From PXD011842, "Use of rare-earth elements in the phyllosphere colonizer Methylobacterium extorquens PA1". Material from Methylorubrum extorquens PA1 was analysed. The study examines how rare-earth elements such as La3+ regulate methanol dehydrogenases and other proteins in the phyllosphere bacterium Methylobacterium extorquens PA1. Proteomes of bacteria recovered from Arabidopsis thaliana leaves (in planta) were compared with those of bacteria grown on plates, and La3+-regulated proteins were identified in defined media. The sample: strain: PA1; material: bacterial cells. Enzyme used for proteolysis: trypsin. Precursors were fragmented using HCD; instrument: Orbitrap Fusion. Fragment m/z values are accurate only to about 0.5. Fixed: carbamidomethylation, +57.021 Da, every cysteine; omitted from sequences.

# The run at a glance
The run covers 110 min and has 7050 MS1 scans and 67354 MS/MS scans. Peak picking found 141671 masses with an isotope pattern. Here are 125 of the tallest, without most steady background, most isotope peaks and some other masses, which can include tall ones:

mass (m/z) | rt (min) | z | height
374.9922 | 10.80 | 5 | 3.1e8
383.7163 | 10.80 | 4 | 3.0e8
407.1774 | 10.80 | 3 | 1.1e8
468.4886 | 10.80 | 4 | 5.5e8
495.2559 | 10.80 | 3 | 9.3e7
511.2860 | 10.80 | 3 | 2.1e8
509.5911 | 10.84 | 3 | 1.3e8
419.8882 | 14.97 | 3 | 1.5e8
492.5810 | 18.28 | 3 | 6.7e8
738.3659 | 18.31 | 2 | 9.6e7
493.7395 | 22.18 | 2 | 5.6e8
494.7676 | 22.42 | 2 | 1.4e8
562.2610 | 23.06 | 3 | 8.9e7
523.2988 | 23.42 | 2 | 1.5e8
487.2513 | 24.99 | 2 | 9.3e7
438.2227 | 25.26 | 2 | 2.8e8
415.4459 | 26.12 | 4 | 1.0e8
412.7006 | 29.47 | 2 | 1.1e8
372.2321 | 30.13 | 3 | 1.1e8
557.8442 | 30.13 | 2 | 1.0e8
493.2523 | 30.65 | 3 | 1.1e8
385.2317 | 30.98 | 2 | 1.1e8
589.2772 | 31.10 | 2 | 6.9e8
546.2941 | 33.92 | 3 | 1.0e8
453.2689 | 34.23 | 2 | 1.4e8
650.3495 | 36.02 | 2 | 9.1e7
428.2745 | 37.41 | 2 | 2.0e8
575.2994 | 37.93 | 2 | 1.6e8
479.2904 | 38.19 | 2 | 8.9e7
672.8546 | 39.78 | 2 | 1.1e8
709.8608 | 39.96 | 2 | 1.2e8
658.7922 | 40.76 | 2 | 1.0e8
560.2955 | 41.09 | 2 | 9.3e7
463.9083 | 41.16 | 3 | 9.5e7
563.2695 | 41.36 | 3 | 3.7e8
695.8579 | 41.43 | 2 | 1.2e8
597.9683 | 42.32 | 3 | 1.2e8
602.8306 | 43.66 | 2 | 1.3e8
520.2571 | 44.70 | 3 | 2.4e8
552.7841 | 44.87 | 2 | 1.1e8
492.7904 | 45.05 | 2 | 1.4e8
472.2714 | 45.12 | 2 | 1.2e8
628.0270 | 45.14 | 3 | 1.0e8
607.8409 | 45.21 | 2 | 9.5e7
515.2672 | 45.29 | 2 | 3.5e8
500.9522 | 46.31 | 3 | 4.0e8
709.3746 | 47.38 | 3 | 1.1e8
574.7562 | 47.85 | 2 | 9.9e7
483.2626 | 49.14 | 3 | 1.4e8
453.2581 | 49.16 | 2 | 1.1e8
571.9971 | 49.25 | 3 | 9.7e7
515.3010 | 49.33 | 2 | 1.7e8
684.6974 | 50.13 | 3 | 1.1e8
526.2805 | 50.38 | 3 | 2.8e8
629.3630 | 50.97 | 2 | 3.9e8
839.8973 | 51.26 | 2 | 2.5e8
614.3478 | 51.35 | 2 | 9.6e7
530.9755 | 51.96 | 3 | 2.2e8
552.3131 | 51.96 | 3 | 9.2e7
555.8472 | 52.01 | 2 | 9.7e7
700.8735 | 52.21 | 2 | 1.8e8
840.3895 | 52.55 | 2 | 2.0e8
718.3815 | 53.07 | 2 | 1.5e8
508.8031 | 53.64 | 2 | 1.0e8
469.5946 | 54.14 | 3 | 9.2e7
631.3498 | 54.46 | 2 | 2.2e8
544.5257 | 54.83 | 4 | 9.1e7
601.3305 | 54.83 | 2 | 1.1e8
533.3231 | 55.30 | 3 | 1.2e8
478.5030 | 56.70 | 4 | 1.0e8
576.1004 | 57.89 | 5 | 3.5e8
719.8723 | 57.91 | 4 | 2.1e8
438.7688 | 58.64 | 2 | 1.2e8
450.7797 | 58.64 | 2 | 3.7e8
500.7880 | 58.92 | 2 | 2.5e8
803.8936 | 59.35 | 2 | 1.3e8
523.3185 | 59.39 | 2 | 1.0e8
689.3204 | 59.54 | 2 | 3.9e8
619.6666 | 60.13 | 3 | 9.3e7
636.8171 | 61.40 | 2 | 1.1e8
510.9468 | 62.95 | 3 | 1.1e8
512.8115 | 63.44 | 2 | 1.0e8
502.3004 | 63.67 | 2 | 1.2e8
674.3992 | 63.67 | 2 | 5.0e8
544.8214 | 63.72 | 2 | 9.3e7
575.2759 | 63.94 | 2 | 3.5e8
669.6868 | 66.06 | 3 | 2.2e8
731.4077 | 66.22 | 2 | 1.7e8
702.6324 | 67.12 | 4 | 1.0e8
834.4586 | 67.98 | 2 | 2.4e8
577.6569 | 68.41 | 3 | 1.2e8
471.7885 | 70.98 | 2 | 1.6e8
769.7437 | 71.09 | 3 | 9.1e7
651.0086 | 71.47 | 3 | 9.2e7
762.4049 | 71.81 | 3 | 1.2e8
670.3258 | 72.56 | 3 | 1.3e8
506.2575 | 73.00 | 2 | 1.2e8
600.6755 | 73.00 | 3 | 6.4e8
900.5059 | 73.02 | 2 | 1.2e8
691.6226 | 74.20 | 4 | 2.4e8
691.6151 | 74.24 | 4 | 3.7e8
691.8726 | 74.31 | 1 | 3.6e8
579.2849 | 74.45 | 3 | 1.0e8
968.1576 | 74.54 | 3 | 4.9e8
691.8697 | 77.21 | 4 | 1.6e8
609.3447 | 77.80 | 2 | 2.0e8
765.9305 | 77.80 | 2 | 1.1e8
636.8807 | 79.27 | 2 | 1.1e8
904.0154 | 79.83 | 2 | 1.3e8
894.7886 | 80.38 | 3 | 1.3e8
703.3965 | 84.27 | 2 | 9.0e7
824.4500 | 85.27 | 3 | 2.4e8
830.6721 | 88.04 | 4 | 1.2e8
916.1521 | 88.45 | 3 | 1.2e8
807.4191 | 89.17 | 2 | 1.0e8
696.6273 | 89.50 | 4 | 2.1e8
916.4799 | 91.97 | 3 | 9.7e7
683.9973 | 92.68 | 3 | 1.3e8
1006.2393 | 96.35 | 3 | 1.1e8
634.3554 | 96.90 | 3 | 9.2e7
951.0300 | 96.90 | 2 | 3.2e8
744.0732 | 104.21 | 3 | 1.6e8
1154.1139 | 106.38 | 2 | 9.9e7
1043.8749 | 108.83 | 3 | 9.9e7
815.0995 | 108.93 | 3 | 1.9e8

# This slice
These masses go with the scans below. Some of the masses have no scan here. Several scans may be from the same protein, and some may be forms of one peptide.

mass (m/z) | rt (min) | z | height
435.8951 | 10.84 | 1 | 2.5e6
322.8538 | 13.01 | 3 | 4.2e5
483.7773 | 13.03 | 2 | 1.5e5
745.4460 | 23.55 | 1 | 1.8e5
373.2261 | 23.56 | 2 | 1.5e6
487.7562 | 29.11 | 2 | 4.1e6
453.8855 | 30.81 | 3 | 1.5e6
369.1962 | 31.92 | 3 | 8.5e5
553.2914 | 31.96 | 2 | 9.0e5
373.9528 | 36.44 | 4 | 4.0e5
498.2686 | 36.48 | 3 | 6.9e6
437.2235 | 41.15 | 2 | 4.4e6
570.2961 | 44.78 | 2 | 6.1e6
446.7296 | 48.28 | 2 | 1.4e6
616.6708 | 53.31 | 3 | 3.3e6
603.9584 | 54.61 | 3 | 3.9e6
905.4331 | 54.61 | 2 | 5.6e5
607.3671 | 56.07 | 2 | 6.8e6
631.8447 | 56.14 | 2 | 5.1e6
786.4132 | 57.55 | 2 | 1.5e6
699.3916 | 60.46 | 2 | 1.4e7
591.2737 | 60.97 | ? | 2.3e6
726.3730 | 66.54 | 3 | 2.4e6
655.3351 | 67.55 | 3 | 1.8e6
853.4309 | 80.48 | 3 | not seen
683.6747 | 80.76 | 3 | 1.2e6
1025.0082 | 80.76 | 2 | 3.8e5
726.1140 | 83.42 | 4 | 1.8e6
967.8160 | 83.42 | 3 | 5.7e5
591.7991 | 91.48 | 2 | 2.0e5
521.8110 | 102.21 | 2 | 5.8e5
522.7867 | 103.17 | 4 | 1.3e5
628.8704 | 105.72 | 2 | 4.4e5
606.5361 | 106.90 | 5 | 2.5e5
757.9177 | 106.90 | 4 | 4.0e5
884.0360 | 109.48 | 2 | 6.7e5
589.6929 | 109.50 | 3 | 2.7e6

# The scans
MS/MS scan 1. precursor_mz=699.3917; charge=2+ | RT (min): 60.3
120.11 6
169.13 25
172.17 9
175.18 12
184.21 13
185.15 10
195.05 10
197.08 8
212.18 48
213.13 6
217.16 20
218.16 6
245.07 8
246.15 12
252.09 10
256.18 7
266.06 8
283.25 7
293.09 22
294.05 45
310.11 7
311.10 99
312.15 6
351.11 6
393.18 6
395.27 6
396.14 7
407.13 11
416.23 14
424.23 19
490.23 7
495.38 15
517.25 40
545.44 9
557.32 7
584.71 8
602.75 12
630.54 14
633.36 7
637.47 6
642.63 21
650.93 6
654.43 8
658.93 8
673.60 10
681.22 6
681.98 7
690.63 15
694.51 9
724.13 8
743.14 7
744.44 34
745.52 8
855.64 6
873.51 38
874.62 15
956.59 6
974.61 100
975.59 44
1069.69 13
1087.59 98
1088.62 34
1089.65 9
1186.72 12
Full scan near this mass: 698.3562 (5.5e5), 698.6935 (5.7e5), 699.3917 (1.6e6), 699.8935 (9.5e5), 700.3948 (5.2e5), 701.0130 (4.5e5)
Best match: NPVLTENITGLAR (confidence 99%)
Protein: Adenylosuccinate lyase (KEC54_04990, A0AAX3WLQ6, Methylorubrum extorquens)
Assignments: 974.61 (y9) | 311.10 (b3) | 1087.59 (y10) | 212.18 (b2) | 294.05 (b3-NH3) | 975.59 (y9 13C) | 517.25 (y5) | 873.51 (y8) | 744.44 (y7) | 1088.62 (y10 13C) | 293.09 (b3-H2O) | 642.63 (y12²⁺) | 424.23 (b4) | 690.63 (precursor-H2O²⁺) | 874.62 (y8 13C) | 630.54 (y6) | 416.23 (y4) | 1069.69 (y10-H2O) | 184.21 (a2) | 246.15 (y2) | 1186.72 (y11) | 175.18 (y1) | 407.13 (b4-NH3) | 195.05 (b2-NH3) | 745.52 (y7 13C) | 654.43 (b6) | 633.36 (y12-H2O²⁺) | 283.25 (a3) | 956.59 (y9-H2O) | 637.47 (b6-NH3)

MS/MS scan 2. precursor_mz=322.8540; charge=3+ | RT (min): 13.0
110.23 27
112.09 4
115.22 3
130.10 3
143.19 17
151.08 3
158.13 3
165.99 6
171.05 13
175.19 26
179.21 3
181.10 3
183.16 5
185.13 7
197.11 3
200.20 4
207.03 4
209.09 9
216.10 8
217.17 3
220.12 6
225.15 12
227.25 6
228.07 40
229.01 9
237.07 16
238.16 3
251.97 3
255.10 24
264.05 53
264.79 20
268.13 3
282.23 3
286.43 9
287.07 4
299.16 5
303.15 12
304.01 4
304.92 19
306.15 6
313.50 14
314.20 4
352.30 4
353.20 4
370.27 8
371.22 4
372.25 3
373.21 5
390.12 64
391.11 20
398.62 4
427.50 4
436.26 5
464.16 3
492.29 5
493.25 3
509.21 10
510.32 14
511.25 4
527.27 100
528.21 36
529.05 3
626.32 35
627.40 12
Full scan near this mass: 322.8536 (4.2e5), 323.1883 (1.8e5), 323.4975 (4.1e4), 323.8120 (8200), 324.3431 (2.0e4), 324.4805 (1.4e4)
Best match: LGGLVHSQR (confidence 99%)
Protein: Adenylosuccinate lyase (KEC54_04990, A0AAX3WLQ6, Methylorubrum extorquens)
Assignments: 527.27 (y4) | 390.12 (y3) | 264.05 (y4²⁺) | 228.07 (b3) | 528.21 (y4 13C) | 626.32 (y5) | 175.19 (y1) | 255.10 (y4-H2O²⁺) | 391.11 (y3 13C) | 171.05 (b2 or b4²⁺) | 303.15 (y2) | 627.40 (y5 13C) | 509.21 (y4-H2O) | 370.27 (y6²⁺)

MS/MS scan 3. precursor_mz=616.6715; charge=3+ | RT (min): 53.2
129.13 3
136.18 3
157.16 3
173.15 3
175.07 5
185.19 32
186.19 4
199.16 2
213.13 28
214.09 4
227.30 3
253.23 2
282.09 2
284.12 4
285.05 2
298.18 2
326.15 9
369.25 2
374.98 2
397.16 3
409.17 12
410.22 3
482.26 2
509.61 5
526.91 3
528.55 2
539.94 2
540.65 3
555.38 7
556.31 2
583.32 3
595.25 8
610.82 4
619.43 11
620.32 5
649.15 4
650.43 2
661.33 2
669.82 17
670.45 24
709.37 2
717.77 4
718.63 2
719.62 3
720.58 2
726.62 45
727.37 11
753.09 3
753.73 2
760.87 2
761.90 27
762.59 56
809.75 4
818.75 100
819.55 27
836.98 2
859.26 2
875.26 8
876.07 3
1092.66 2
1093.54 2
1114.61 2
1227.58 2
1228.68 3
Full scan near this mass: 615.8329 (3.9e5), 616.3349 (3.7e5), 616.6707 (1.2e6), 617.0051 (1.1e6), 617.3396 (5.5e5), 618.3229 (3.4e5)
Best match: VLLALTQGGVSREDAYR (confidence 99%)
Protein: Adenylosuccinate lyase (KEC54_04990, A0AAX3WLQ6, Methylorubrum extorquens)
Assignments: 818.75 (y15²⁺) | 726.62 (y13²⁺) | 185.19 (a2) | 213.13 (b2) | 761.90 (y14²⁺) | 669.82 (y12²⁺) | 409.17 (y3) | 619.43 (y11²⁺) | 326.15 (b3) | 555.38 (y10²⁺) | 175.07 (y1) | 136.18 (Imm-Y) | 157.16 (y1-H2O) | 526.91 (y9²⁺) | 410.22 (y3 13C) | 397.16 (b4) | 298.18 (a3) | 369.25 (a4)

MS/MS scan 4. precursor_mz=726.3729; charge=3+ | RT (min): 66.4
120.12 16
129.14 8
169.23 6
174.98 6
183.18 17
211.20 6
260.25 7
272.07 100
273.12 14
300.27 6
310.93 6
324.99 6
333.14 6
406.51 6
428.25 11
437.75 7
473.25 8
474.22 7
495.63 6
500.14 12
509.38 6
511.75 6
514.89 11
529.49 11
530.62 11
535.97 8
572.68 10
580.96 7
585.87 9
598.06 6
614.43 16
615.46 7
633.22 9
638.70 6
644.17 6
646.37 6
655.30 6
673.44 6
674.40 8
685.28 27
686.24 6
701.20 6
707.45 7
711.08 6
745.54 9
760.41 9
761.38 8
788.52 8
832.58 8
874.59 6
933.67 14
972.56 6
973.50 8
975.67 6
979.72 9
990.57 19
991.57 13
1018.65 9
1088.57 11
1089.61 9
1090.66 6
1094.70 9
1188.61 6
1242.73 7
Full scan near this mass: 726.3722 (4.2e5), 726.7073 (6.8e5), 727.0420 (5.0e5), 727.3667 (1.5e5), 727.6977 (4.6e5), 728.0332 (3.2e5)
Best match: KEVATCAISGAVGTFANIDPR (confidence 99%)
Protein: Adenylosuccinate lyase (KEC54_04990, A0AAX3WLQ6, Methylorubrum extorquens)
Assignments: 272.07 (y2) | 685.28 (y6) | 990.57 (y9) | 120.12 (Imm-F) | 614.43 (y5) | 933.67 (y8) | 991.57 (y9 13C) | 500.14 (y4 or b10-H2O²⁺) | 428.25 (b4) | 1088.57 (b11) | 529.49 (b5) | 760.41 (b7) | 973.50 (y9-NH3) | 535.97 (b11-H2O²⁺) | 832.58 (y7) | 580.96 (y11²⁺) | 615.46 (y5 13C) | 509.38 (b10²⁺) | 686.24 (y6 13C) | 673.44 (b14²⁺) | 174.98 (y1) | 972.56 (y9-H2O)

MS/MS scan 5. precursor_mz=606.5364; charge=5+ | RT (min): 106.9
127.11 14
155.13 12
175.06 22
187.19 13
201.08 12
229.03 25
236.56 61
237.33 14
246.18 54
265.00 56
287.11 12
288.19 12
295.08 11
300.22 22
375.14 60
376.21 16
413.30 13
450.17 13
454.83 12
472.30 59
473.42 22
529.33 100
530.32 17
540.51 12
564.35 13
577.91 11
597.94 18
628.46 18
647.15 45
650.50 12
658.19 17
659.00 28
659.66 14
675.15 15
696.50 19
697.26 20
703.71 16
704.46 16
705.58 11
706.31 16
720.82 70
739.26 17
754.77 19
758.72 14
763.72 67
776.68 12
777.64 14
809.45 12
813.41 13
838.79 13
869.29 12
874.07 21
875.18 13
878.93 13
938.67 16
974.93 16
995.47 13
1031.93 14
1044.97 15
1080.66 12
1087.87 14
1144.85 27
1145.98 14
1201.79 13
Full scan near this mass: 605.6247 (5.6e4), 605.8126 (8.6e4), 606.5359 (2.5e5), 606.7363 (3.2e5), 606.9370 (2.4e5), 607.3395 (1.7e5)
Best match: IDAIEAVTKHDVIAFLTHLAEIVGPEAR (confidence 99%)
Protein: Adenylosuccinate lyase (KEC54_04990, A0AAX3WLQ6, Methylorubrum extorquens)
Assignments: 529.33 (y5) | 720.82 (b20³⁺) | 763.72 (b21³⁺) | 236.56 (y4²⁺) | 375.14 (y3) | 472.30 (y4) | 246.18 (y2) | 647.15 (b12²⁺ or y12²⁺) | 1144.85 (b21²⁺) | 473.42 (y4 13C) | 300.22 (b3) | 175.06 (y1) | 628.46 (y6) | 530.32 (y5 13C) | 739.26 (b14²⁺) | 703.71 (b13²⁺ or y13²⁺) | 376.21 (y3 13C) | 1044.97 (y19²⁺ or b19²⁺) | 813.41 (b8) | 413.30 (b4) | 869.29 (y16²⁺ or b16²⁺) | 201.08 (a2)

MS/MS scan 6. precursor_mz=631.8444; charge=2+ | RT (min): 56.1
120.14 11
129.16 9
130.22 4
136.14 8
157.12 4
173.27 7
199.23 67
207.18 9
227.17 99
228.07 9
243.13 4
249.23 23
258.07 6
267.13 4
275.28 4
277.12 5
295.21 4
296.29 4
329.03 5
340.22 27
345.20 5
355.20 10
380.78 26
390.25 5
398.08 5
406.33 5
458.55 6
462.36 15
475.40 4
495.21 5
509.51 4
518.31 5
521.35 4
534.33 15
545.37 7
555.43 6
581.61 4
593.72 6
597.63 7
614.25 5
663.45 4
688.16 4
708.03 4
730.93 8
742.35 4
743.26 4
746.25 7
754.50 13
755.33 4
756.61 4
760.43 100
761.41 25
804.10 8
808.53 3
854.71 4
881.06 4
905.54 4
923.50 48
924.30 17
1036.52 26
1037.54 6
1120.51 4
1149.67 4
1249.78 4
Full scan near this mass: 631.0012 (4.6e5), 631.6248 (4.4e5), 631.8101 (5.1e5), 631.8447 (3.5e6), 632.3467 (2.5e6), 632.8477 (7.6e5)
Best match: LLIYPEQMQK (confidence 99%)
Protein: Adenylosuccinate lyase (KEC54_04990, A0AAX3WLQ6, Methylorubrum extorquens)
Assignments: 760.43 (y6) | 227.17 (b2) | 199.23 (a2) | 923.50 (y7) | 340.22 (b3) | 380.78 (y6²⁺) | 1036.52 (y8) | 761.41 (y6 13C) | 924.30 (y7 13C) | 462.36 (y7²⁺) | 534.33 (y4) | 129.16 (y1-H2O) | 136.14 (Imm-Y) | 1037.54 (y8 13C) | 406.33 (y3) | 1149.67 (y9) | 905.54 (y7-H2O) | 475.40 (a4) | 663.45 (y5) | 742.35 (y6-H2O) | 275.28 (y2)

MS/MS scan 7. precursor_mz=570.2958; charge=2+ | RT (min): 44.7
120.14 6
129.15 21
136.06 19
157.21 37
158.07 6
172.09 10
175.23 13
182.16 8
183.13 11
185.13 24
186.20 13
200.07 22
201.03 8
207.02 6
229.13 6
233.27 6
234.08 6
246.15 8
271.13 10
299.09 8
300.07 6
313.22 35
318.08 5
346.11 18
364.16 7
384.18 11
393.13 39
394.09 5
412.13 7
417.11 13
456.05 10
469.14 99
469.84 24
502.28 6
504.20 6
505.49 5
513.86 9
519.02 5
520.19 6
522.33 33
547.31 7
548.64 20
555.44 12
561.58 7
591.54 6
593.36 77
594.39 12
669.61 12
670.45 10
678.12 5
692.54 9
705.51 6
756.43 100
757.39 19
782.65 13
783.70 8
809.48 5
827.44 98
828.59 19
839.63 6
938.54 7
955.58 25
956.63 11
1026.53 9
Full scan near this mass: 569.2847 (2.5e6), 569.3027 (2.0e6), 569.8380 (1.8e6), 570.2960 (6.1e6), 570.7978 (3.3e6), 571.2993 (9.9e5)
Best match: LAQAYAEFAR (confidence 99%)
Protein: Adenylosuccinate lyase (KEC54_04990, A0AAX3WLQ6, Methylorubrum extorquens)
Assignments: 756.43 (y6) | 827.44 (y7) | 593.36 (y5) | 393.13 (y3) | 157.21 (a2) | 313.22 (b3) | 522.33 (y4) | 955.58 (y8) | 185.13 (b2) | 757.39 (y6 13C) | 828.59 (y7 13C) | 136.06 (Imm-Y) | 175.23 (y1) | 594.39 (y5 13C) | 384.18 (b4) | 956.63 (y8 13C) | 513.86 (y9²⁺) | 1026.53 (y9) | 246.15 (y2) | 561.58 (precursor-H2O²⁺) | 547.31 (b5) | 938.54 (y8-NH3) | 120.14 (Imm-F) | 229.13 (y2-NH3) | 394.09 (y3 13C) | 809.48 (y7-H2O)

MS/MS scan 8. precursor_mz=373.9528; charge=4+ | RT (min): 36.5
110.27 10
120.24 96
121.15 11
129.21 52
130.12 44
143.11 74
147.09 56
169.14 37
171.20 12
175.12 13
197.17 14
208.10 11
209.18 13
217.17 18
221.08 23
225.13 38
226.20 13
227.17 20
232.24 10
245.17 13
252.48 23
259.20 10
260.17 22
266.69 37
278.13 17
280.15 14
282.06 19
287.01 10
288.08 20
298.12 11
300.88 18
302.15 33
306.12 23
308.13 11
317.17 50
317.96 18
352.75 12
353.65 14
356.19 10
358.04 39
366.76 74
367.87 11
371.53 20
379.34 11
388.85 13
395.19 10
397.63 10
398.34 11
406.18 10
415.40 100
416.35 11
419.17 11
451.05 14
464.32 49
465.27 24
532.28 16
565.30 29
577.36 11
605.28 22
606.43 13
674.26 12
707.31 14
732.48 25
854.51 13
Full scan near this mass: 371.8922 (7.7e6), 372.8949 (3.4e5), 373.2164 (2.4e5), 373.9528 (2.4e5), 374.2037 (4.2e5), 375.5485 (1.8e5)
Best match: SHGIHAEPVTFGLK (confidence 99%)
Protein: Adenylosuccinate lyase (KEC54_04990, A0AAX3WLQ6, Methylorubrum extorquens)
Assignments: 415.40 (b8²⁺) | 120.24 (Imm-F) | 366.76 (b7²⁺) | 147.09 (y1) | 317.17 (y3) | 464.32 (y4) | 225.13 (b2) | 266.69 (b5²⁺) | 302.15 (b6²⁺) | 565.30 (y5) | 260.17 (y2) | 282.06 (b3) | 532.28 (b5) | 197.17 (a2) | 395.19 (b4)

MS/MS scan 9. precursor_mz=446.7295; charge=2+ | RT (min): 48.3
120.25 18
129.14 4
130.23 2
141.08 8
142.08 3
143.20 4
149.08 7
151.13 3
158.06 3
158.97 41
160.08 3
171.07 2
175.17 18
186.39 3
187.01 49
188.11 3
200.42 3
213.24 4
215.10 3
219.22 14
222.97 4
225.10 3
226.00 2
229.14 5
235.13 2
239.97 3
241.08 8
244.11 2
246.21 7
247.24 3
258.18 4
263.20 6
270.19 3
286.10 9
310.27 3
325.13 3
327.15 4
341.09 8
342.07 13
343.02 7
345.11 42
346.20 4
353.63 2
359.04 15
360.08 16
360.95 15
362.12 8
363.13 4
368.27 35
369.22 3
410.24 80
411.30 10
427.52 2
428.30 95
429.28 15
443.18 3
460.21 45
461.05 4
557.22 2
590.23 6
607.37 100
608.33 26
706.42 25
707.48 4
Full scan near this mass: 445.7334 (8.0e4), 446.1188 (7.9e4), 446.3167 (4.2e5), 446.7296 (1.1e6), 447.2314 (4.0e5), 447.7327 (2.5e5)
Best match: DAVFDVAR (confidence 99%)
Protein: Adenylosuccinate lyase (KEC54_04990, A0AAX3WLQ6, Methylorubrum extorquens)
Assignments: 607.37 (y5) | 187.01 (b2) | 460.21 (y4) | 345.11 (y3) | 158.97 (a2) | 608.33 (y5 13C) | 706.42 (y6) | 120.25 (Imm-F) | 175.17 (y1) | 286.10 (b3) | 246.21 (y2) | 590.23 (y5-NH3) | 229.14 (y2-NH3) | 461.05 (y4 13C) | 707.48 (y6 13C) | 258.18 (a3) | 327.15 (y3-H2O) | 443.18 (y4-NH3) | 158.06 (y1-NH3)

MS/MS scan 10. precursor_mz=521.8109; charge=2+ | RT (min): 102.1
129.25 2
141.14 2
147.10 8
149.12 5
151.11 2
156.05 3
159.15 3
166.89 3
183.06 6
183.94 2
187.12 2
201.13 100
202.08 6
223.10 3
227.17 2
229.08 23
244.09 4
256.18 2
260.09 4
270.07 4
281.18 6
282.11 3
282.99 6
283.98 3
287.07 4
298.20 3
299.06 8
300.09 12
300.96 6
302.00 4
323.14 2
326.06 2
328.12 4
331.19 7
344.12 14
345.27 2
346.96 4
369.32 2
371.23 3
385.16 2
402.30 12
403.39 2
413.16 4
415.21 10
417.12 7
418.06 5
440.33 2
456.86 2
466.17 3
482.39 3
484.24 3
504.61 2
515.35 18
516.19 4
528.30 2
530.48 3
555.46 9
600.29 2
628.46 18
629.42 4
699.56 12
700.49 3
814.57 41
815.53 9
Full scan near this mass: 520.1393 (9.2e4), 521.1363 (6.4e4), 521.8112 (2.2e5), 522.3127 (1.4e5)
Best match: DLDALLAALK (confidence 99%)
Protein: Adenylosuccinate lyase (KEC54_04990, A0AAX3WLQ6, Methylorubrum extorquens)
Assignments: 201.13 (a2) | 814.57 (y8) | 229.08 (b2) | 515.35 (y5) | 628.46 (y6) | 344.12 (b3) | 402.30 (y4) | 699.56 (y7) | 415.21 (b4) | 815.53 (y8 13C) | 147.10 (y1) | 331.19 (y3) | 516.19 (y5 13C) | 629.42 (y6 13C) | 700.49 (y7 13C) | 403.39 (y4 13C) | 326.06 (b3-H2O) | 528.30 (b5)

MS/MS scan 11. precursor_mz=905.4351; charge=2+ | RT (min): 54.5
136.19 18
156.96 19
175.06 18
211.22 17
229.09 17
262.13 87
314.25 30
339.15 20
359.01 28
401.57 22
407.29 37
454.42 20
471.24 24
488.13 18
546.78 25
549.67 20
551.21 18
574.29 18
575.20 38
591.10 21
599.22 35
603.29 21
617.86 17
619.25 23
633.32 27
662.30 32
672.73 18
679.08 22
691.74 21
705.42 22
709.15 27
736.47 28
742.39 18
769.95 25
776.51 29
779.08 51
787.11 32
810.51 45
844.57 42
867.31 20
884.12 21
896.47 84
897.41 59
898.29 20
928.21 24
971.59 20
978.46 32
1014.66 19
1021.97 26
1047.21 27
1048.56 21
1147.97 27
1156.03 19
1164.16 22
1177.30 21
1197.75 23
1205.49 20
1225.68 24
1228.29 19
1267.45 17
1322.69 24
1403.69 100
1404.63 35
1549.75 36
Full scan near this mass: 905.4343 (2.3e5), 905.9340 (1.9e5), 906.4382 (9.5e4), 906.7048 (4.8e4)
Best match: YSRPEMTAIWSPESR (confidence 90%)
Protein: Adenylosuccinate lyase (KEC54_04990, A0AAX3WLQ6, Methylorubrum extorquens)
Assignments: 1403.69 (y12) | 262.13 (y2) | 896.47 (precursor-H2O²⁺) | 575.20 (y5) | 407.29 (b3) | 1404.63 (y12 13C) | 662.30 (b11²⁺) | 633.32 (b5) | 471.24 (y4-NH3) | 1322.69 (b11) | 488.13 (y4) | 175.06 (y1)

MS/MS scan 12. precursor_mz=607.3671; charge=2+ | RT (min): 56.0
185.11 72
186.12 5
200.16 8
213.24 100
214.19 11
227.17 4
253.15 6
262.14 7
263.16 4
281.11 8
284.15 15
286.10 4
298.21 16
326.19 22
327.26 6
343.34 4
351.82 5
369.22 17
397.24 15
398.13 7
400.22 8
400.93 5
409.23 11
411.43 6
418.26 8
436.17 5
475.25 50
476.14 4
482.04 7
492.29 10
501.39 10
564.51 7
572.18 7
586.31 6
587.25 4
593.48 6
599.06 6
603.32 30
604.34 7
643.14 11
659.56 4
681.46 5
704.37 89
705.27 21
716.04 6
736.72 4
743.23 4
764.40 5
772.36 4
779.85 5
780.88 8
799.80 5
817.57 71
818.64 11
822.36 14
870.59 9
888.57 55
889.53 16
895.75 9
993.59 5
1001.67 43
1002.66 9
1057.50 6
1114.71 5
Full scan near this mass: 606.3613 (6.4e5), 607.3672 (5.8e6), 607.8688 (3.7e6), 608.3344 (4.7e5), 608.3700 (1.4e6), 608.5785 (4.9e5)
Relative to scan 3, the neutral mass is about 634.27 Da lighter. The peaks in common include that scan's b2, b3 and b4. Shifted by that mass, divided by the ion's charge: scan 3's y13²⁺ to 409.23 (y8²⁺ here), y15²⁺ to 501.39 (y10²⁺ here).
Best match: VLLALTQGGVSR (confidence 99%)
Protein: Adenylosuccinate lyase (KEC54_04990, A0AAX3WLQ6, Methylorubrum extorquens)
Assignments: 213.24 (b2) | 704.37 (y7) | 185.11 (a2) | 817.57 (y8) | 888.57 (y9) | 475.25 (y5) | 1001.67 (y10) | 603.32 (y6) | 326.19 (b3) | 705.27 (y7 13C) | 369.22 (a4) | 889.53 (y9 13C) | 298.21 (a3) | 397.24 (b4) | 818.64 (y8 13C) | 409.23 (y8²⁺) | 492.29 (b5-H2O) | 501.39 (y10²⁺) | 1002.66 (y10 13C) | 870.59 (y9-H2O) | 418.26 (y4) | 604.34 (y6 13C) | 262.14 (y2) | 593.48 (b6-H2O) | 586.31 (y6-NH3) | 1114.71 (y11) | 476.14 (y5 13C) | 343.34 (y3-H2O)

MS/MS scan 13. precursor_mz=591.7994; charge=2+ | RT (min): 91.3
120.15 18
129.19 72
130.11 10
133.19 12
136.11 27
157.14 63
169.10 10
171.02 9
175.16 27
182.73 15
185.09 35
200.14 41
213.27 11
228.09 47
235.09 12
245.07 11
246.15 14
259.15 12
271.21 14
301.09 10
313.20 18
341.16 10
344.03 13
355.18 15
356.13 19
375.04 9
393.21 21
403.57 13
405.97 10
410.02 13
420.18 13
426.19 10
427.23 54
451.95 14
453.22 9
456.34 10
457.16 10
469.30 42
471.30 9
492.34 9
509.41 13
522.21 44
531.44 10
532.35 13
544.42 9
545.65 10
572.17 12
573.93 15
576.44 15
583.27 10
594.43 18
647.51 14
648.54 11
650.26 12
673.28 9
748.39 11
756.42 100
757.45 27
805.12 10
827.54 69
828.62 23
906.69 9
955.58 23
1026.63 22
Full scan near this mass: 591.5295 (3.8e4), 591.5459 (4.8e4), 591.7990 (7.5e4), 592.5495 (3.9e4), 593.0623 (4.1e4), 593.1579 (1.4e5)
Against scan 7, the neutral mass is about 43.01 Da heavier. Shared peaks include that scan's y1, y2, y3, y4, y6, y7, y8 and y9. Moved by the same mass: scan 7's b2 to 228.09, b3 to 356.13, b4 to 427.23.
Best match: (carb)-LAQAYAEFAR (confidence 90%)
Protein: Adenylosuccinate lyase (KEC54_04990, A0AAX3WLQ6, Methylorubrum extorquens)
Assignments: 756.42 (y6) | 129.19 (a1) | 827.54 (y7) | 157.14 (b1) | 427.23 (b4) | 228.09 (b2) | 522.21 (y4) | 200.14 (a2) | 136.11 (Imm-Y) | 757.45 (y6 13C) | 175.16 (y1) | 955.58 (y8) | 828.62 (y7 13C) | 1026.63 (y9) | 393.21 (y3) | 356.13 (b3) | 120.15 (Imm-F) | 246.15 (y2)

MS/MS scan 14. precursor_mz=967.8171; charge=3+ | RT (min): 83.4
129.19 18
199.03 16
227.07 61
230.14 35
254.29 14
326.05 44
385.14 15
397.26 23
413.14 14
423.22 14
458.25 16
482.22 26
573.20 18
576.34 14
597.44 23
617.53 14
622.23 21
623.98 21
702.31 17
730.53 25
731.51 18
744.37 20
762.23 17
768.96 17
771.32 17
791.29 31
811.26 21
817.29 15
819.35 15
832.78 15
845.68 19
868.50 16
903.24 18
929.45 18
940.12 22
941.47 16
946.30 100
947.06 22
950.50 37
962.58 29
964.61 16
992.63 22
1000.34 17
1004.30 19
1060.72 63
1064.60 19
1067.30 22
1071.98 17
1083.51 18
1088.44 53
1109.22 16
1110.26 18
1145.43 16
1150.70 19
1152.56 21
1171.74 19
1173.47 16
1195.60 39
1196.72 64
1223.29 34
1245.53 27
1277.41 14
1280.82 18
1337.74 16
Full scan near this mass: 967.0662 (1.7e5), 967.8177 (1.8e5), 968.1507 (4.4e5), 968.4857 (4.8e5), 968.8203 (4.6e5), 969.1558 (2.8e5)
Best match: ADPEVTAVLKPEQIEECFDLGYHLK (confidence 99%)
Protein: Adenylosuccinate lyase (KEC54_04990, A0AAX3WLQ6, Methylorubrum extorquens)
Assignments: 1195.60 (y20²⁺) | 1245.53 (y21²⁺) | 730.53 (y6) | 397.26 (y3) | 992.63 (y8) | 811.26 (b15²⁺) | 1152.56 (y9) | 1171.74 (b21²⁺) | 845.68 (y7) | 129.19 (y1-H2O) | 868.50 (a9) | 1145.43 (y19²⁺) | 413.14 (b4) | 617.53 (y5)

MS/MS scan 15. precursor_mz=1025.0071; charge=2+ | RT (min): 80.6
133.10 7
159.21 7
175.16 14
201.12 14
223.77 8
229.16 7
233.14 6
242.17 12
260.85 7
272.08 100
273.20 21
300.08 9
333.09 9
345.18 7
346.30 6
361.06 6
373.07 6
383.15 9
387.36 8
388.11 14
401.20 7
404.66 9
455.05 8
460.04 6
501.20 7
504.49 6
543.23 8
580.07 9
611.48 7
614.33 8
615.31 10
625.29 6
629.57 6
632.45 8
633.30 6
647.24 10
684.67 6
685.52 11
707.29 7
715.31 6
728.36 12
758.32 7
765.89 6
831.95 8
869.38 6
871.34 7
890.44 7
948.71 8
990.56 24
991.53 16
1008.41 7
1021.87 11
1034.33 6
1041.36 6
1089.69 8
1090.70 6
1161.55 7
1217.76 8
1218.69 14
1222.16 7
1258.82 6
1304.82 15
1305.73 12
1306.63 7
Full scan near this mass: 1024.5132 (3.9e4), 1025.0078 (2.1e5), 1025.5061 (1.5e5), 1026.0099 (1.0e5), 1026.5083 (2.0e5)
Relative to scan 4, this peptide measures about 128.10 Da lighter. The peaks in common include scan 4's y1, y6 and y9. Shifted by that mass: that scan's b4 to 300.08 (b3 here), b5 to 401.20 (b4 here), b7 to 632.45 (b6 here).
Best match: EVATCAISGAVGTFANIDPR (confidence 99%)
Protein: Adenylosuccinate lyase (KEC54_04990, A0AAX3WLQ6, Methylorubrum extorquens)
Assignments: 272.08 (y2 or a3) | 990.56 (y9) | 991.53 (y9 13C) | 1304.82 (y13) | 201.12 (a2) | 175.16 (y1) | 728.36 (b7-NH3) | 1305.73 (y13 13C) | 685.52 (y6) | 615.31 (b6-NH3) | 300.08 (b3) | 383.15 (b4-H2O) | 1089.69 (y10) | 543.23 (b5-H2O) | 632.45 (b6) | 387.36 (y3) | 401.20 (b4) | 871.34 (b9-H2O) | 229.16 (b2) | 1090.70 (y10 13C)

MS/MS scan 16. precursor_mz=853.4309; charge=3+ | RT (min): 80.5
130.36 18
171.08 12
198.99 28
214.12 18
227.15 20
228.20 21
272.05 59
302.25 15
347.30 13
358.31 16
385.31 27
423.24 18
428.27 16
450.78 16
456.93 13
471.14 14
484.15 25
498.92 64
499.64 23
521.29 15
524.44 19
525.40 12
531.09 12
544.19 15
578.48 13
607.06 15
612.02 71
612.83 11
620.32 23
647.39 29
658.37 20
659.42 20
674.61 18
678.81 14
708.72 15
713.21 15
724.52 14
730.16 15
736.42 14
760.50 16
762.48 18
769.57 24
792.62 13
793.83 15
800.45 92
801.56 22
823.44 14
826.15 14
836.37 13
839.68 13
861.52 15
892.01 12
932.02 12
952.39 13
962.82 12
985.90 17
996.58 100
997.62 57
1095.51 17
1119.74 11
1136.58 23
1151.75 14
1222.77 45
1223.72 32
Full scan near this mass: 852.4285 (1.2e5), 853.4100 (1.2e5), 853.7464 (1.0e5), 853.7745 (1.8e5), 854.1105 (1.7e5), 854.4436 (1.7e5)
Best match: VEEYVAEQM(ox)GLAPEPVSTQVIPR (confidence 99%)
Protein: Adenylosuccinate lyase (KEC54_04990, A0AAX3WLQ6, Methylorubrum extorquens)
Assignments: 996.58 (y9) | 800.45 (y7) | 612.02 (y11²⁺) | 498.92 (y9²⁺) | 272.05 (y2) | 997.62 (y9 13C) | 1222.77 (y11) | 1223.72 (y11 13C) | 647.39 (y12²⁺) | 385.31 (y3) | 484.15 (y4) | 620.32 (b5) | 801.56 (y7 13C) | 1095.51 (b9) | 358.31 (b3) | 521.29 (b4)

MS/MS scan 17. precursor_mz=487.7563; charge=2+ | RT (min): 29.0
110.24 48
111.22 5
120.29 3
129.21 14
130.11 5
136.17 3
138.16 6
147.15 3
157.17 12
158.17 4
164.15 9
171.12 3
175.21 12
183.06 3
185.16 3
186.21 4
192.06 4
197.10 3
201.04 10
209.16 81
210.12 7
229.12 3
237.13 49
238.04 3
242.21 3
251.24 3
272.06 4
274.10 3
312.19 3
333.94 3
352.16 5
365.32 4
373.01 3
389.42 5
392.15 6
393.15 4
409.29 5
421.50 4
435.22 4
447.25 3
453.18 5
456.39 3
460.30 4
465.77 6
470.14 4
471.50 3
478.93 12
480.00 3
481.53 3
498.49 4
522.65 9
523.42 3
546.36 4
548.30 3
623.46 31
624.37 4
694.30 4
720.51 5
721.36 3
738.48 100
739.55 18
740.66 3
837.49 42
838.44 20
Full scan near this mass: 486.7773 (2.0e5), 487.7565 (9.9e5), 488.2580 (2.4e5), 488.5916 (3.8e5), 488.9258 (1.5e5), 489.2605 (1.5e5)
Best match: HVDTIFSR (confidence 99%)
Protein: Adenylosuccinate lyase (KEC54_04990, A0AAX3WLQ6, Methylorubrum extorquens)
Assignments: 738.48 (y6) | 209.16 (a2) | 237.13 (b2) | 837.49 (y7) | 623.46 (y5) | 838.44 (y7 13C) | 739.55 (y6 13C) | 478.93 (precursor-H2O²⁺) | 157.17 (y1-H2O) | 175.21 (y1) | 352.16 (b3) | 453.18 (b4) | 409.29 (y3) | 720.51 (y6-H2O) | 624.37 (y5 13C) | 435.22 (b4-H2O) | 548.30 (b5-H2O) | 120.29 (Imm-F)

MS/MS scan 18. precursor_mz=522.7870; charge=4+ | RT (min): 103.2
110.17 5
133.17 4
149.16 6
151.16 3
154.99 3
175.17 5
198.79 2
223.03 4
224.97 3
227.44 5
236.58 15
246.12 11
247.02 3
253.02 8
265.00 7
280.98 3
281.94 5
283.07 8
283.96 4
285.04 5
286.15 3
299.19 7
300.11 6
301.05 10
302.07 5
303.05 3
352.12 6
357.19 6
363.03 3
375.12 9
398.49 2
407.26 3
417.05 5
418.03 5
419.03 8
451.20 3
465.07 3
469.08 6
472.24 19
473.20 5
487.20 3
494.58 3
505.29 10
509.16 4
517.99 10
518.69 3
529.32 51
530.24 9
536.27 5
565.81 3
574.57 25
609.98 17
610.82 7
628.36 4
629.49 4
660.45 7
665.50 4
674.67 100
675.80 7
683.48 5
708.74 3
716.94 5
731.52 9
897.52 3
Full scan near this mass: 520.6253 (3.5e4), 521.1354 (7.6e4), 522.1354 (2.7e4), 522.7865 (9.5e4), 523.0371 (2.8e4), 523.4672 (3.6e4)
Compared with scan 5, the neutral mass is about 940.53 Da lighter. The peaks in common include scan 5's y1, y2, y3, y4, y4²⁺, y5 and y6. Shifted by that mass, divided by the ion's charge: scan 5's b21²⁺ to 674.67 (b12²⁺ here).
Best match: HDVIAFLTHLAEIVGPEAR (confidence 99%)
Protein: Adenylosuccinate lyase (KEC54_04990, A0AAX3WLQ6, Methylorubrum extorquens)
Assignments: 674.67 (b12²⁺) | 529.32 (y5) | 574.57 (b10²⁺) | 472.24 (y4) | 609.98 (b11²⁺) | 236.58 (y4²⁺) | 246.12 (y2) | 517.99 (b9²⁺) | 375.12 (y3) | 530.24 (y5 13C) | 253.02 (b2) | 352.12 (b3) | 357.19 (y3-H2O) | 175.17 (y1) | 536.27 (b5) | 473.20 (y4 13C) | 628.36 (y6) | 897.52 (b8)

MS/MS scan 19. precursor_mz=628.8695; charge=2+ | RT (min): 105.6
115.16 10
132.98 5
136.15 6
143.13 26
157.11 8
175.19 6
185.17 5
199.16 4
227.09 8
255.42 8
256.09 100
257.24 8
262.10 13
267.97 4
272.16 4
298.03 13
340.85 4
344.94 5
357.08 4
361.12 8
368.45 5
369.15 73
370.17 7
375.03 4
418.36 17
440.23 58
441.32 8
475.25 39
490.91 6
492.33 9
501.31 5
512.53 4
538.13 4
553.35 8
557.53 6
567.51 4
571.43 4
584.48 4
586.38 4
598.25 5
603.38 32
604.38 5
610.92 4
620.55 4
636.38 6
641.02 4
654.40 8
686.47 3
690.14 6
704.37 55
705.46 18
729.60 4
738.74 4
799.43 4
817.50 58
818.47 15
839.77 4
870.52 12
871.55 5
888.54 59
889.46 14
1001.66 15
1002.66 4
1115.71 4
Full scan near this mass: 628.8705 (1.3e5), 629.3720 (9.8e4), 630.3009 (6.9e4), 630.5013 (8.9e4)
Against scan 12, the neutral mass is about 43.00 Da heavier. Shared peaks include that scan's y4, y5, y6, y7, y8, y9, y10 and y10²⁺. Shifted by that mass: that scan's b2 to 256.09, b3 to 369.15, b4 to 440.23.
Best match: (carb)-VLLALTQGGVSR (confidence 90%)
Protein: Adenylosuccinate lyase (KEC54_04990, A0AAX3WLQ6, Methylorubrum extorquens)
Assignments: 256.09 (b2) | 369.15 (b3) | 888.54 (y9) | 817.50 (y8) | 440.23 (b4) | 704.37 (y7) | 475.25 (y5) | 603.38 (y6) | 143.13 (b1) | 705.46 (y7 13C) | 418.36 (y4) | 818.47 (y8 13C) | 1001.66 (y10) | 889.46 (y9 13C) | 262.10 (y2) | 870.52 (y9-H2O) | 115.16 (a1) | 492.33 (y10-H2O²⁺) | 157.11 (y1-H2O) | 361.12 (y3) | 553.35 (b5) | 654.40 (b6) | 441.32 (b4 13C) | 370.17 (b3 13C) | 636.38 (b6-H2O) | 175.19 (y1) | 501.31 (y10²⁺) | 604.38 (y6 13C) | 1002.66 (y10 13C) | 586.38 (y6-NH3) | 799.43 (y8-H2O) | 686.47 (y7-H2O)

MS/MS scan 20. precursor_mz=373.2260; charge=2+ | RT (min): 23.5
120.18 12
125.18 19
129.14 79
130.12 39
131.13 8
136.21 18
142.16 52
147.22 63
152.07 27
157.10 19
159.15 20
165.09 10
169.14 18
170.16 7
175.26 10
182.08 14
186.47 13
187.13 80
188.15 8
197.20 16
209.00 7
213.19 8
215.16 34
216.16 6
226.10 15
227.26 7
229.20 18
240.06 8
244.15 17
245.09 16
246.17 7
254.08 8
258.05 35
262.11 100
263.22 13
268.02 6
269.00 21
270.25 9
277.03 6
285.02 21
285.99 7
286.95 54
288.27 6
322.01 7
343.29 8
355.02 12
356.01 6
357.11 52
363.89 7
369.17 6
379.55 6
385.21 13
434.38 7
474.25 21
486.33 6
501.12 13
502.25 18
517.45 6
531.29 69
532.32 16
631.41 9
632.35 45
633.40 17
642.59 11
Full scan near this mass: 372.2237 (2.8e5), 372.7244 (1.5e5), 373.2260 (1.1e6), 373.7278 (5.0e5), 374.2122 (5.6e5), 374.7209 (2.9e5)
Best match: LTGVIDK (confidence 98%)
Protein: Adenylosuccinate lyase (KEC54_04990, A0AAX3WLQ6, Methylorubrum extorquens)
Assignments: 262.11 (y2) | 187.13 (a2) | 129.14 (y1-H2O) | 531.29 (y5) | 147.22 (y1) | 632.35 (y6) | 215.16 (b2) | 474.25 (y4) | 244.15 (a3 or y2-H2O) | 633.40 (y6 13C) | 532.32 (y5 13C) | 197.20 (b2-H2O) | 254.08 (b3-H2O) | 343.29 (a4)

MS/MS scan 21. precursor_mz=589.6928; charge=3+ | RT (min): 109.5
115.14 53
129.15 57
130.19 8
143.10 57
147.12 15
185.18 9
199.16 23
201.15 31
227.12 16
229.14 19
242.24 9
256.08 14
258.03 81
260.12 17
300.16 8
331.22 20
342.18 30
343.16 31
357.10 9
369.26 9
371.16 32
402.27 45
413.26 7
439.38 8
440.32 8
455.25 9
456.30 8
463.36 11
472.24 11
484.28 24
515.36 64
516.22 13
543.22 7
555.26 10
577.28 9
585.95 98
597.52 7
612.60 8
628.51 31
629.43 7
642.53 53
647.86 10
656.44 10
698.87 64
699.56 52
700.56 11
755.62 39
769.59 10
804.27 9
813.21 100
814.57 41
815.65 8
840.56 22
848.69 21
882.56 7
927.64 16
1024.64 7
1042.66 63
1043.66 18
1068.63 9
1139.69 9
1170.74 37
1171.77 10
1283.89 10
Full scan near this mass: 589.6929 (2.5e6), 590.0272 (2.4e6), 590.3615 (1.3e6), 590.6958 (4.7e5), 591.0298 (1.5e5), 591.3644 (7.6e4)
Relative to scan 10, the neutral mass is about 724.45 Da heavier. Recurring here: that scan's y1, y3, y4, y5, y6, y7 and y8. Moved by the same mass: scan 10's b3 to 1068.63 (b10 here), b4 to 1139.69 (b11 here).
Best match: AADILIKDLDALLAALK (confidence 99%)
Protein: Adenylosuccinate lyase (KEC54_04990, A0AAX3WLQ6, Methylorubrum extorquens)
Assignments: 813.21 (y15²⁺) | 585.95 (y11²⁺) | 258.03 (b3) | 515.36 (y5) | 698.87 (y13²⁺) | 1042.66 (y10) | 143.10 (b2) | 129.15 (y1-H2O) | 642.53 (y12²⁺) | 115.14 (a2) | 699.56 (y7) | 402.27 (y4) | 814.57 (y8) | 755.62 (y14²⁺) | 1170.74 (y11) | 371.16 (b4) | 628.51 (y6) | 484.28 (b5) | 840.56 (b8) | 848.69 (y16²⁺) | 331.22 (y3) | 1043.66 (y10 13C) | 260.12 (y2) | 927.64 (y9) | 147.12 (y1) | 516.22 (y5 13C) | 700.56 (y7 13C) | 1171.77 (y11 13C) | 1283.89 (y12) | 242.24 (y2-H2O) | 1139.69 (b11) | 1068.63 (b10) | 815.65 (y8 13C) | 597.52 (b6) | 629.43 (y6 13C) | 1024.64 (y10-H2O)

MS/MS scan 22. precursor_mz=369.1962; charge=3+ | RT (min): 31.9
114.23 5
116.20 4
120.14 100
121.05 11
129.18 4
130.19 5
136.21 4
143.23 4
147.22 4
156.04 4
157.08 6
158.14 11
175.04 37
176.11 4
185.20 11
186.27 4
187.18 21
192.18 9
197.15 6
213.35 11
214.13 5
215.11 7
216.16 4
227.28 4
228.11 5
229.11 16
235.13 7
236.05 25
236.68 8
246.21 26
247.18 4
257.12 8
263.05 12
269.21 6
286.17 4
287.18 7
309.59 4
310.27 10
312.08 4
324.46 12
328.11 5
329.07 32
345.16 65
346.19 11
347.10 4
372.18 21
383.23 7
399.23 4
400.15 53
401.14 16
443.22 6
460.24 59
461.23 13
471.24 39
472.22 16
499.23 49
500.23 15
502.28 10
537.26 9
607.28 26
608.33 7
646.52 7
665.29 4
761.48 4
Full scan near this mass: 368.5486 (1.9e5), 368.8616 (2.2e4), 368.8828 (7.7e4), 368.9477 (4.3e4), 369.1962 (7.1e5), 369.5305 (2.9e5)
Against scan 9, this peptide measures about 213.12 Da heavier. The peaks in common include that scan's y1, y2, y3, y4 and y5. Moved by the same mass: scan 9's b2 to 400.15 (b4 here), b3 to 499.23 (b5 here).
Best match: GRDAVFDVAR (confidence 99%)
Protein: Adenylosuccinate lyase (KEC54_04990, A0AAX3WLQ6, Methylorubrum extorquens)
Assignments: 120.14 (Imm-F) | 345.16 (y3) | 460.24 (y4) | 400.15 (b4) | 499.23 (b5) | 175.04 (y1) | 329.07 (b3) | 246.21 (y2) | 607.28 (y5) | 372.18 (a4 or b7-H2O²⁺) | 229.11 (y2-NH3) | 401.14 (b4 13C) | 500.23 (b5 13C) | 461.23 (y4 13C) | 158.14 (y1-NH3) | 608.33 (y5 13C) | 443.22 (y4-NH3) | 157.08 (y1-H2O) | 228.11 (y2-H2O) | 328.11 (y3-NH3) | 312.08 (b3-NH3)

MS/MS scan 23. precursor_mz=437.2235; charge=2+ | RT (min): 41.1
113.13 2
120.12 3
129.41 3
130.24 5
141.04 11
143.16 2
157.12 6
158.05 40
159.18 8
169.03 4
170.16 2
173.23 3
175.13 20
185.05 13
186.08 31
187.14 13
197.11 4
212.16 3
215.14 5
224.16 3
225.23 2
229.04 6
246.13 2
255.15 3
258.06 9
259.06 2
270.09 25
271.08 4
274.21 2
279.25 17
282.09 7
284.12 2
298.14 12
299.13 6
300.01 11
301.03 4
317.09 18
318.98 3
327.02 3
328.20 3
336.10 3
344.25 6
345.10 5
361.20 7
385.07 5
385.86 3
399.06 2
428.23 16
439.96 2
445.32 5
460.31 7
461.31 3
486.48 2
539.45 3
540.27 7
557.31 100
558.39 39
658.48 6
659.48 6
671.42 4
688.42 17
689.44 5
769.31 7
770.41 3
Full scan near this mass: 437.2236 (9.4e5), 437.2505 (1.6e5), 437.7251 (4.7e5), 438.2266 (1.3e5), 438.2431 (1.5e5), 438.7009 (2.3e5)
Best match: NAMPVWR (confidence 99%)
Protein: Adenylosuccinate lyase (KEC54_04990, A0AAX3WLQ6, Methylorubrum extorquens)
Assignments: 557.31 (y4) | 158.05 (a2) | 558.39 (y4 13C) | 186.08 (b2) | 175.13 (y1) | 317.09 (b3) | 279.25 (y4²⁺) | 688.42 (y5) | 428.23 (precursor-H2O²⁺) | 300.01 (b3-NH3) | 460.31 (y3) | 361.20 (y2) | 540.27 (y4-NH3) | 157.12 (y1-H2O) | 689.44 (y5 13C) | 169.03 (b2-NH3)

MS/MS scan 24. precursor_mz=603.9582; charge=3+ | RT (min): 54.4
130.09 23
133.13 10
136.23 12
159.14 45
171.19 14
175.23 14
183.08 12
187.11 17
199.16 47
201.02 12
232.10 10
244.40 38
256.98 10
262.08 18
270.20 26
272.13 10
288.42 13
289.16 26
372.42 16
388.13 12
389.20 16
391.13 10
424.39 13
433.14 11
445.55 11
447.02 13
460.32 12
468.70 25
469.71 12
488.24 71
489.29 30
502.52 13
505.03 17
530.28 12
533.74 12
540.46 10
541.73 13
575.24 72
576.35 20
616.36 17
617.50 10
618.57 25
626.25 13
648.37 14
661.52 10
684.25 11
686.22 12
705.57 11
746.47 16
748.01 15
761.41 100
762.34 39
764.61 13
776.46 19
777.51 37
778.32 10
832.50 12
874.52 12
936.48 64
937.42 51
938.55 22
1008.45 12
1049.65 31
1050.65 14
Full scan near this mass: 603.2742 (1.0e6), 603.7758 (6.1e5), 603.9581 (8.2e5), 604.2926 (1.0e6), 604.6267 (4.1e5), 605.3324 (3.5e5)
Same neutral mass as scan 11, at another charge and at about the same time. Shared peaks include scan 11's y1, y2, y4 and y5.
Best match: YSRPEMTAIWSPESR (confidence 99%)
Protein: Adenylosuccinate lyase (KEC54_04990, A0AAX3WLQ6, Methylorubrum extorquens)
Assignments: 761.41 (y6) | 575.24 (y5) | 488.24 (y4) | 936.48 (b8) | 159.14 (Imm-W) | 762.34 (y6 13C) | 1049.65 (b9) | 489.29 (y4 13C) | 468.70 (b8²⁺) | 618.57 (b10²⁺) | 576.35 (y5 13C) | 262.08 (y2) | 389.20 (b3-H2O) | 1050.65 (b9 13C) | 175.23 (y1) | 424.39 (b7-H2O²⁺) | 874.52 (y7) | 433.14 (b7²⁺) | 391.13 (y3)

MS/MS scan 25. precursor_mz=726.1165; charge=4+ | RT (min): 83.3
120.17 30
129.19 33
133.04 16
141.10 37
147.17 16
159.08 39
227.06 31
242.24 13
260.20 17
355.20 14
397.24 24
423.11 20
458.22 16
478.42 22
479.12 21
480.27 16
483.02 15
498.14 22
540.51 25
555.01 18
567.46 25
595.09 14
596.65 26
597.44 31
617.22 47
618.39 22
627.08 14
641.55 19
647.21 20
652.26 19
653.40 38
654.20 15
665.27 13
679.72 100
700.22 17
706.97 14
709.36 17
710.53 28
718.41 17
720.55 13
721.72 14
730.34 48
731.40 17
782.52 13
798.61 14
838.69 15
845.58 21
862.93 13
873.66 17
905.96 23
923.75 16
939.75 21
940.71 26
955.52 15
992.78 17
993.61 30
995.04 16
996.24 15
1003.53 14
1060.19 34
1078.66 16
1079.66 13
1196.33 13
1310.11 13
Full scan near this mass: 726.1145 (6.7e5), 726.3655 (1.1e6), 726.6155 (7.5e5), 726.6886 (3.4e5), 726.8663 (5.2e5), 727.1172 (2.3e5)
The same neutral mass as scan 14, in a different charge state and at about the same time. Shared peaks include scan 14's y3, y5, y6 and y7.
Best match: ADPEVTAVLKPEQIEECFDLGYHLK (confidence 99%)
Protein: Adenylosuccinate lyase (KEC54_04990, A0AAX3WLQ6, Methylorubrum extorquens)
Assignments: 730.34 (y6) | 617.22 (y5) | 159.08 (a2) | 1060.19 (y17²⁺) | 129.19 (y1-H2O) | 120.17 (Imm-F) | 397.24 (y3) | 905.96 (y23³⁺) | 618.39 (y5 13C) | 939.75 (y15²⁺) | 845.58 (y7) | 641.55 (y10²⁺) | 731.40 (y6 13C) | 260.20 (y2) | 873.66 (y22³⁺) | 147.17 (y1) | 955.52 (b17²⁺) | 721.72 (precursor-H2O⁴⁺) | 1003.53 (y16²⁺) | 242.24 (y2-H2O) | 1310.11 (y22²⁺)

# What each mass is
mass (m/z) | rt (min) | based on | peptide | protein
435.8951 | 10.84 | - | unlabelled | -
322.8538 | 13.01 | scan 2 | LGGLVHSQR | Adenylosuccinate lyase (A0AAX3WLQ6)
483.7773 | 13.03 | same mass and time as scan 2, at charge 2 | LGGLVHSQR | Adenylosuccinate lyase (A0AAX3WLQ6)
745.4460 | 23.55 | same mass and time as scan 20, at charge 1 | LTGVIDK | Adenylosuccinate lyase (A0AAX3WLQ6)
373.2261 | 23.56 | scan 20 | LTGVIDK | Adenylosuccinate lyase (A0AAX3WLQ6)
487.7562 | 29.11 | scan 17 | HVDTIFSR | Adenylosuccinate lyase (A0AAX3WLQ6)
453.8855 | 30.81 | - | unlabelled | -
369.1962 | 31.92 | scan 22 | GRDAVFDVAR | Adenylosuccinate lyase (A0AAX3WLQ6)
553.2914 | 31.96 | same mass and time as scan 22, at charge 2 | GRDAVFDVAR | Adenylosuccinate lyase (A0AAX3WLQ6)
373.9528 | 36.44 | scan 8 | SHGIHAEPVTFGLK | Adenylosuccinate lyase (A0AAX3WLQ6)
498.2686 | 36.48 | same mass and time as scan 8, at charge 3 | SHGIHAEPVTFGLK | Adenylosuccinate lyase (A0AAX3WLQ6)
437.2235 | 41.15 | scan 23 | NAMPVWR | Adenylosuccinate lyase (A0AAX3WLQ6)
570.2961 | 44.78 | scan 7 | LAQAYAEFAR | Adenylosuccinate lyase (A0AAX3WLQ6)
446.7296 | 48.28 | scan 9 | DAVFDVAR | Adenylosuccinate lyase (A0AAX3WLQ6)
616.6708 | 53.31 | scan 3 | VLLALTQGGVSREDAYR | Adenylosuccinate lyase (A0AAX3WLQ6)
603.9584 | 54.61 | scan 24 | YSRPEMTAIWSPESR | Adenylosuccinate lyase (A0AAX3WLQ6)
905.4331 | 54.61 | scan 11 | YSRPEMTAIWSPESR | Adenylosuccinate lyase (A0AAX3WLQ6)
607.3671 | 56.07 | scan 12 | VLLALTQGGVSR | Adenylosuccinate lyase (A0AAX3WLQ6)
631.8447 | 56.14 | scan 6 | LLIYPEQMQK | Adenylosuccinate lyase (A0AAX3WLQ6)
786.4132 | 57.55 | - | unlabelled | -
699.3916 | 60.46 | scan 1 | NPVLTENITGLAR | Adenylosuccinate lyase (A0AAX3WLQ6)
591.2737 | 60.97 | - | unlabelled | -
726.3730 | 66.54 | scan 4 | KEVATCAISGAVGTFANIDPR | Adenylosuccinate lyase (A0AAX3WLQ6)
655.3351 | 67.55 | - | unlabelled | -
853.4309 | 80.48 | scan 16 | VEEYVAEQM(ox)GLAPEPVSTQVIPR | Adenylosuccinate lyase (A0AAX3WLQ6)
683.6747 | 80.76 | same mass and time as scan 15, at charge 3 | EVATCAISGAVGTFANIDPR | Adenylosuccinate lyase (A0AAX3WLQ6)
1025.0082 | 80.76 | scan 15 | EVATCAISGAVGTFANIDPR | Adenylosuccinate lyase (A0AAX3WLQ6)
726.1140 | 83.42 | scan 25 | ADPEVTAVLKPEQIEECFDLGYHLK | Adenylosuccinate lyase (A0AAX3WLQ6)
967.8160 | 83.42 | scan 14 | ADPEVTAVLKPEQIEECFDLGYHLK | Adenylosuccinate lyase (A0AAX3WLQ6)
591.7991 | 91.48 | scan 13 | (carb)-LAQAYAEFAR | Adenylosuccinate lyase (A0AAX3WLQ6)
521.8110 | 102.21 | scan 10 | DLDALLAALK | Adenylosuccinate lyase (A0AAX3WLQ6)
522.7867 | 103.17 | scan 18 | HDVIAFLTHLAEIVGPEAR | Adenylosuccinate lyase (A0AAX3WLQ6)
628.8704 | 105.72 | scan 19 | (carb)-VLLALTQGGVSR | Adenylosuccinate lyase (A0AAX3WLQ6)
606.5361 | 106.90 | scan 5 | IDAIEAVTKHDVIAFLTHLAEIVGPEAR | Adenylosuccinate lyase (A0AAX3WLQ6)
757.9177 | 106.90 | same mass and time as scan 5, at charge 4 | IDAIEAVTKHDVIAFLTHLAEIVGPEAR | Adenylosuccinate lyase (A0AAX3WLQ6)
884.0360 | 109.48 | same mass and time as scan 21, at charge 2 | AADILIKDLDALLAALK | Adenylosuccinate lyase (A0AAX3WLQ6)
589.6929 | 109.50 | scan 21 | AADILIKDLDALLAALK | Adenylosuccinate lyase (A0AAX3WLQ6)

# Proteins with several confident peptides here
- Scans 1, 2, 3, 4, 5, 6, 7, 8, 9, 10, 11, 12, 13, 14, 15, 16, 17, 18, 19, 20, 21, 22, 23, 24 and 25: 21 peptides of Adenylosuccinate lyase (KEC54_04990, A0AAX3WLQ6, Methylorubrum extorquens). These scans cover residues 5-19, 52-89, 112-128, 143-166, 176-219, 273-285, 330-346, 351-376, 381-387 and 398-430 of its 435 residues.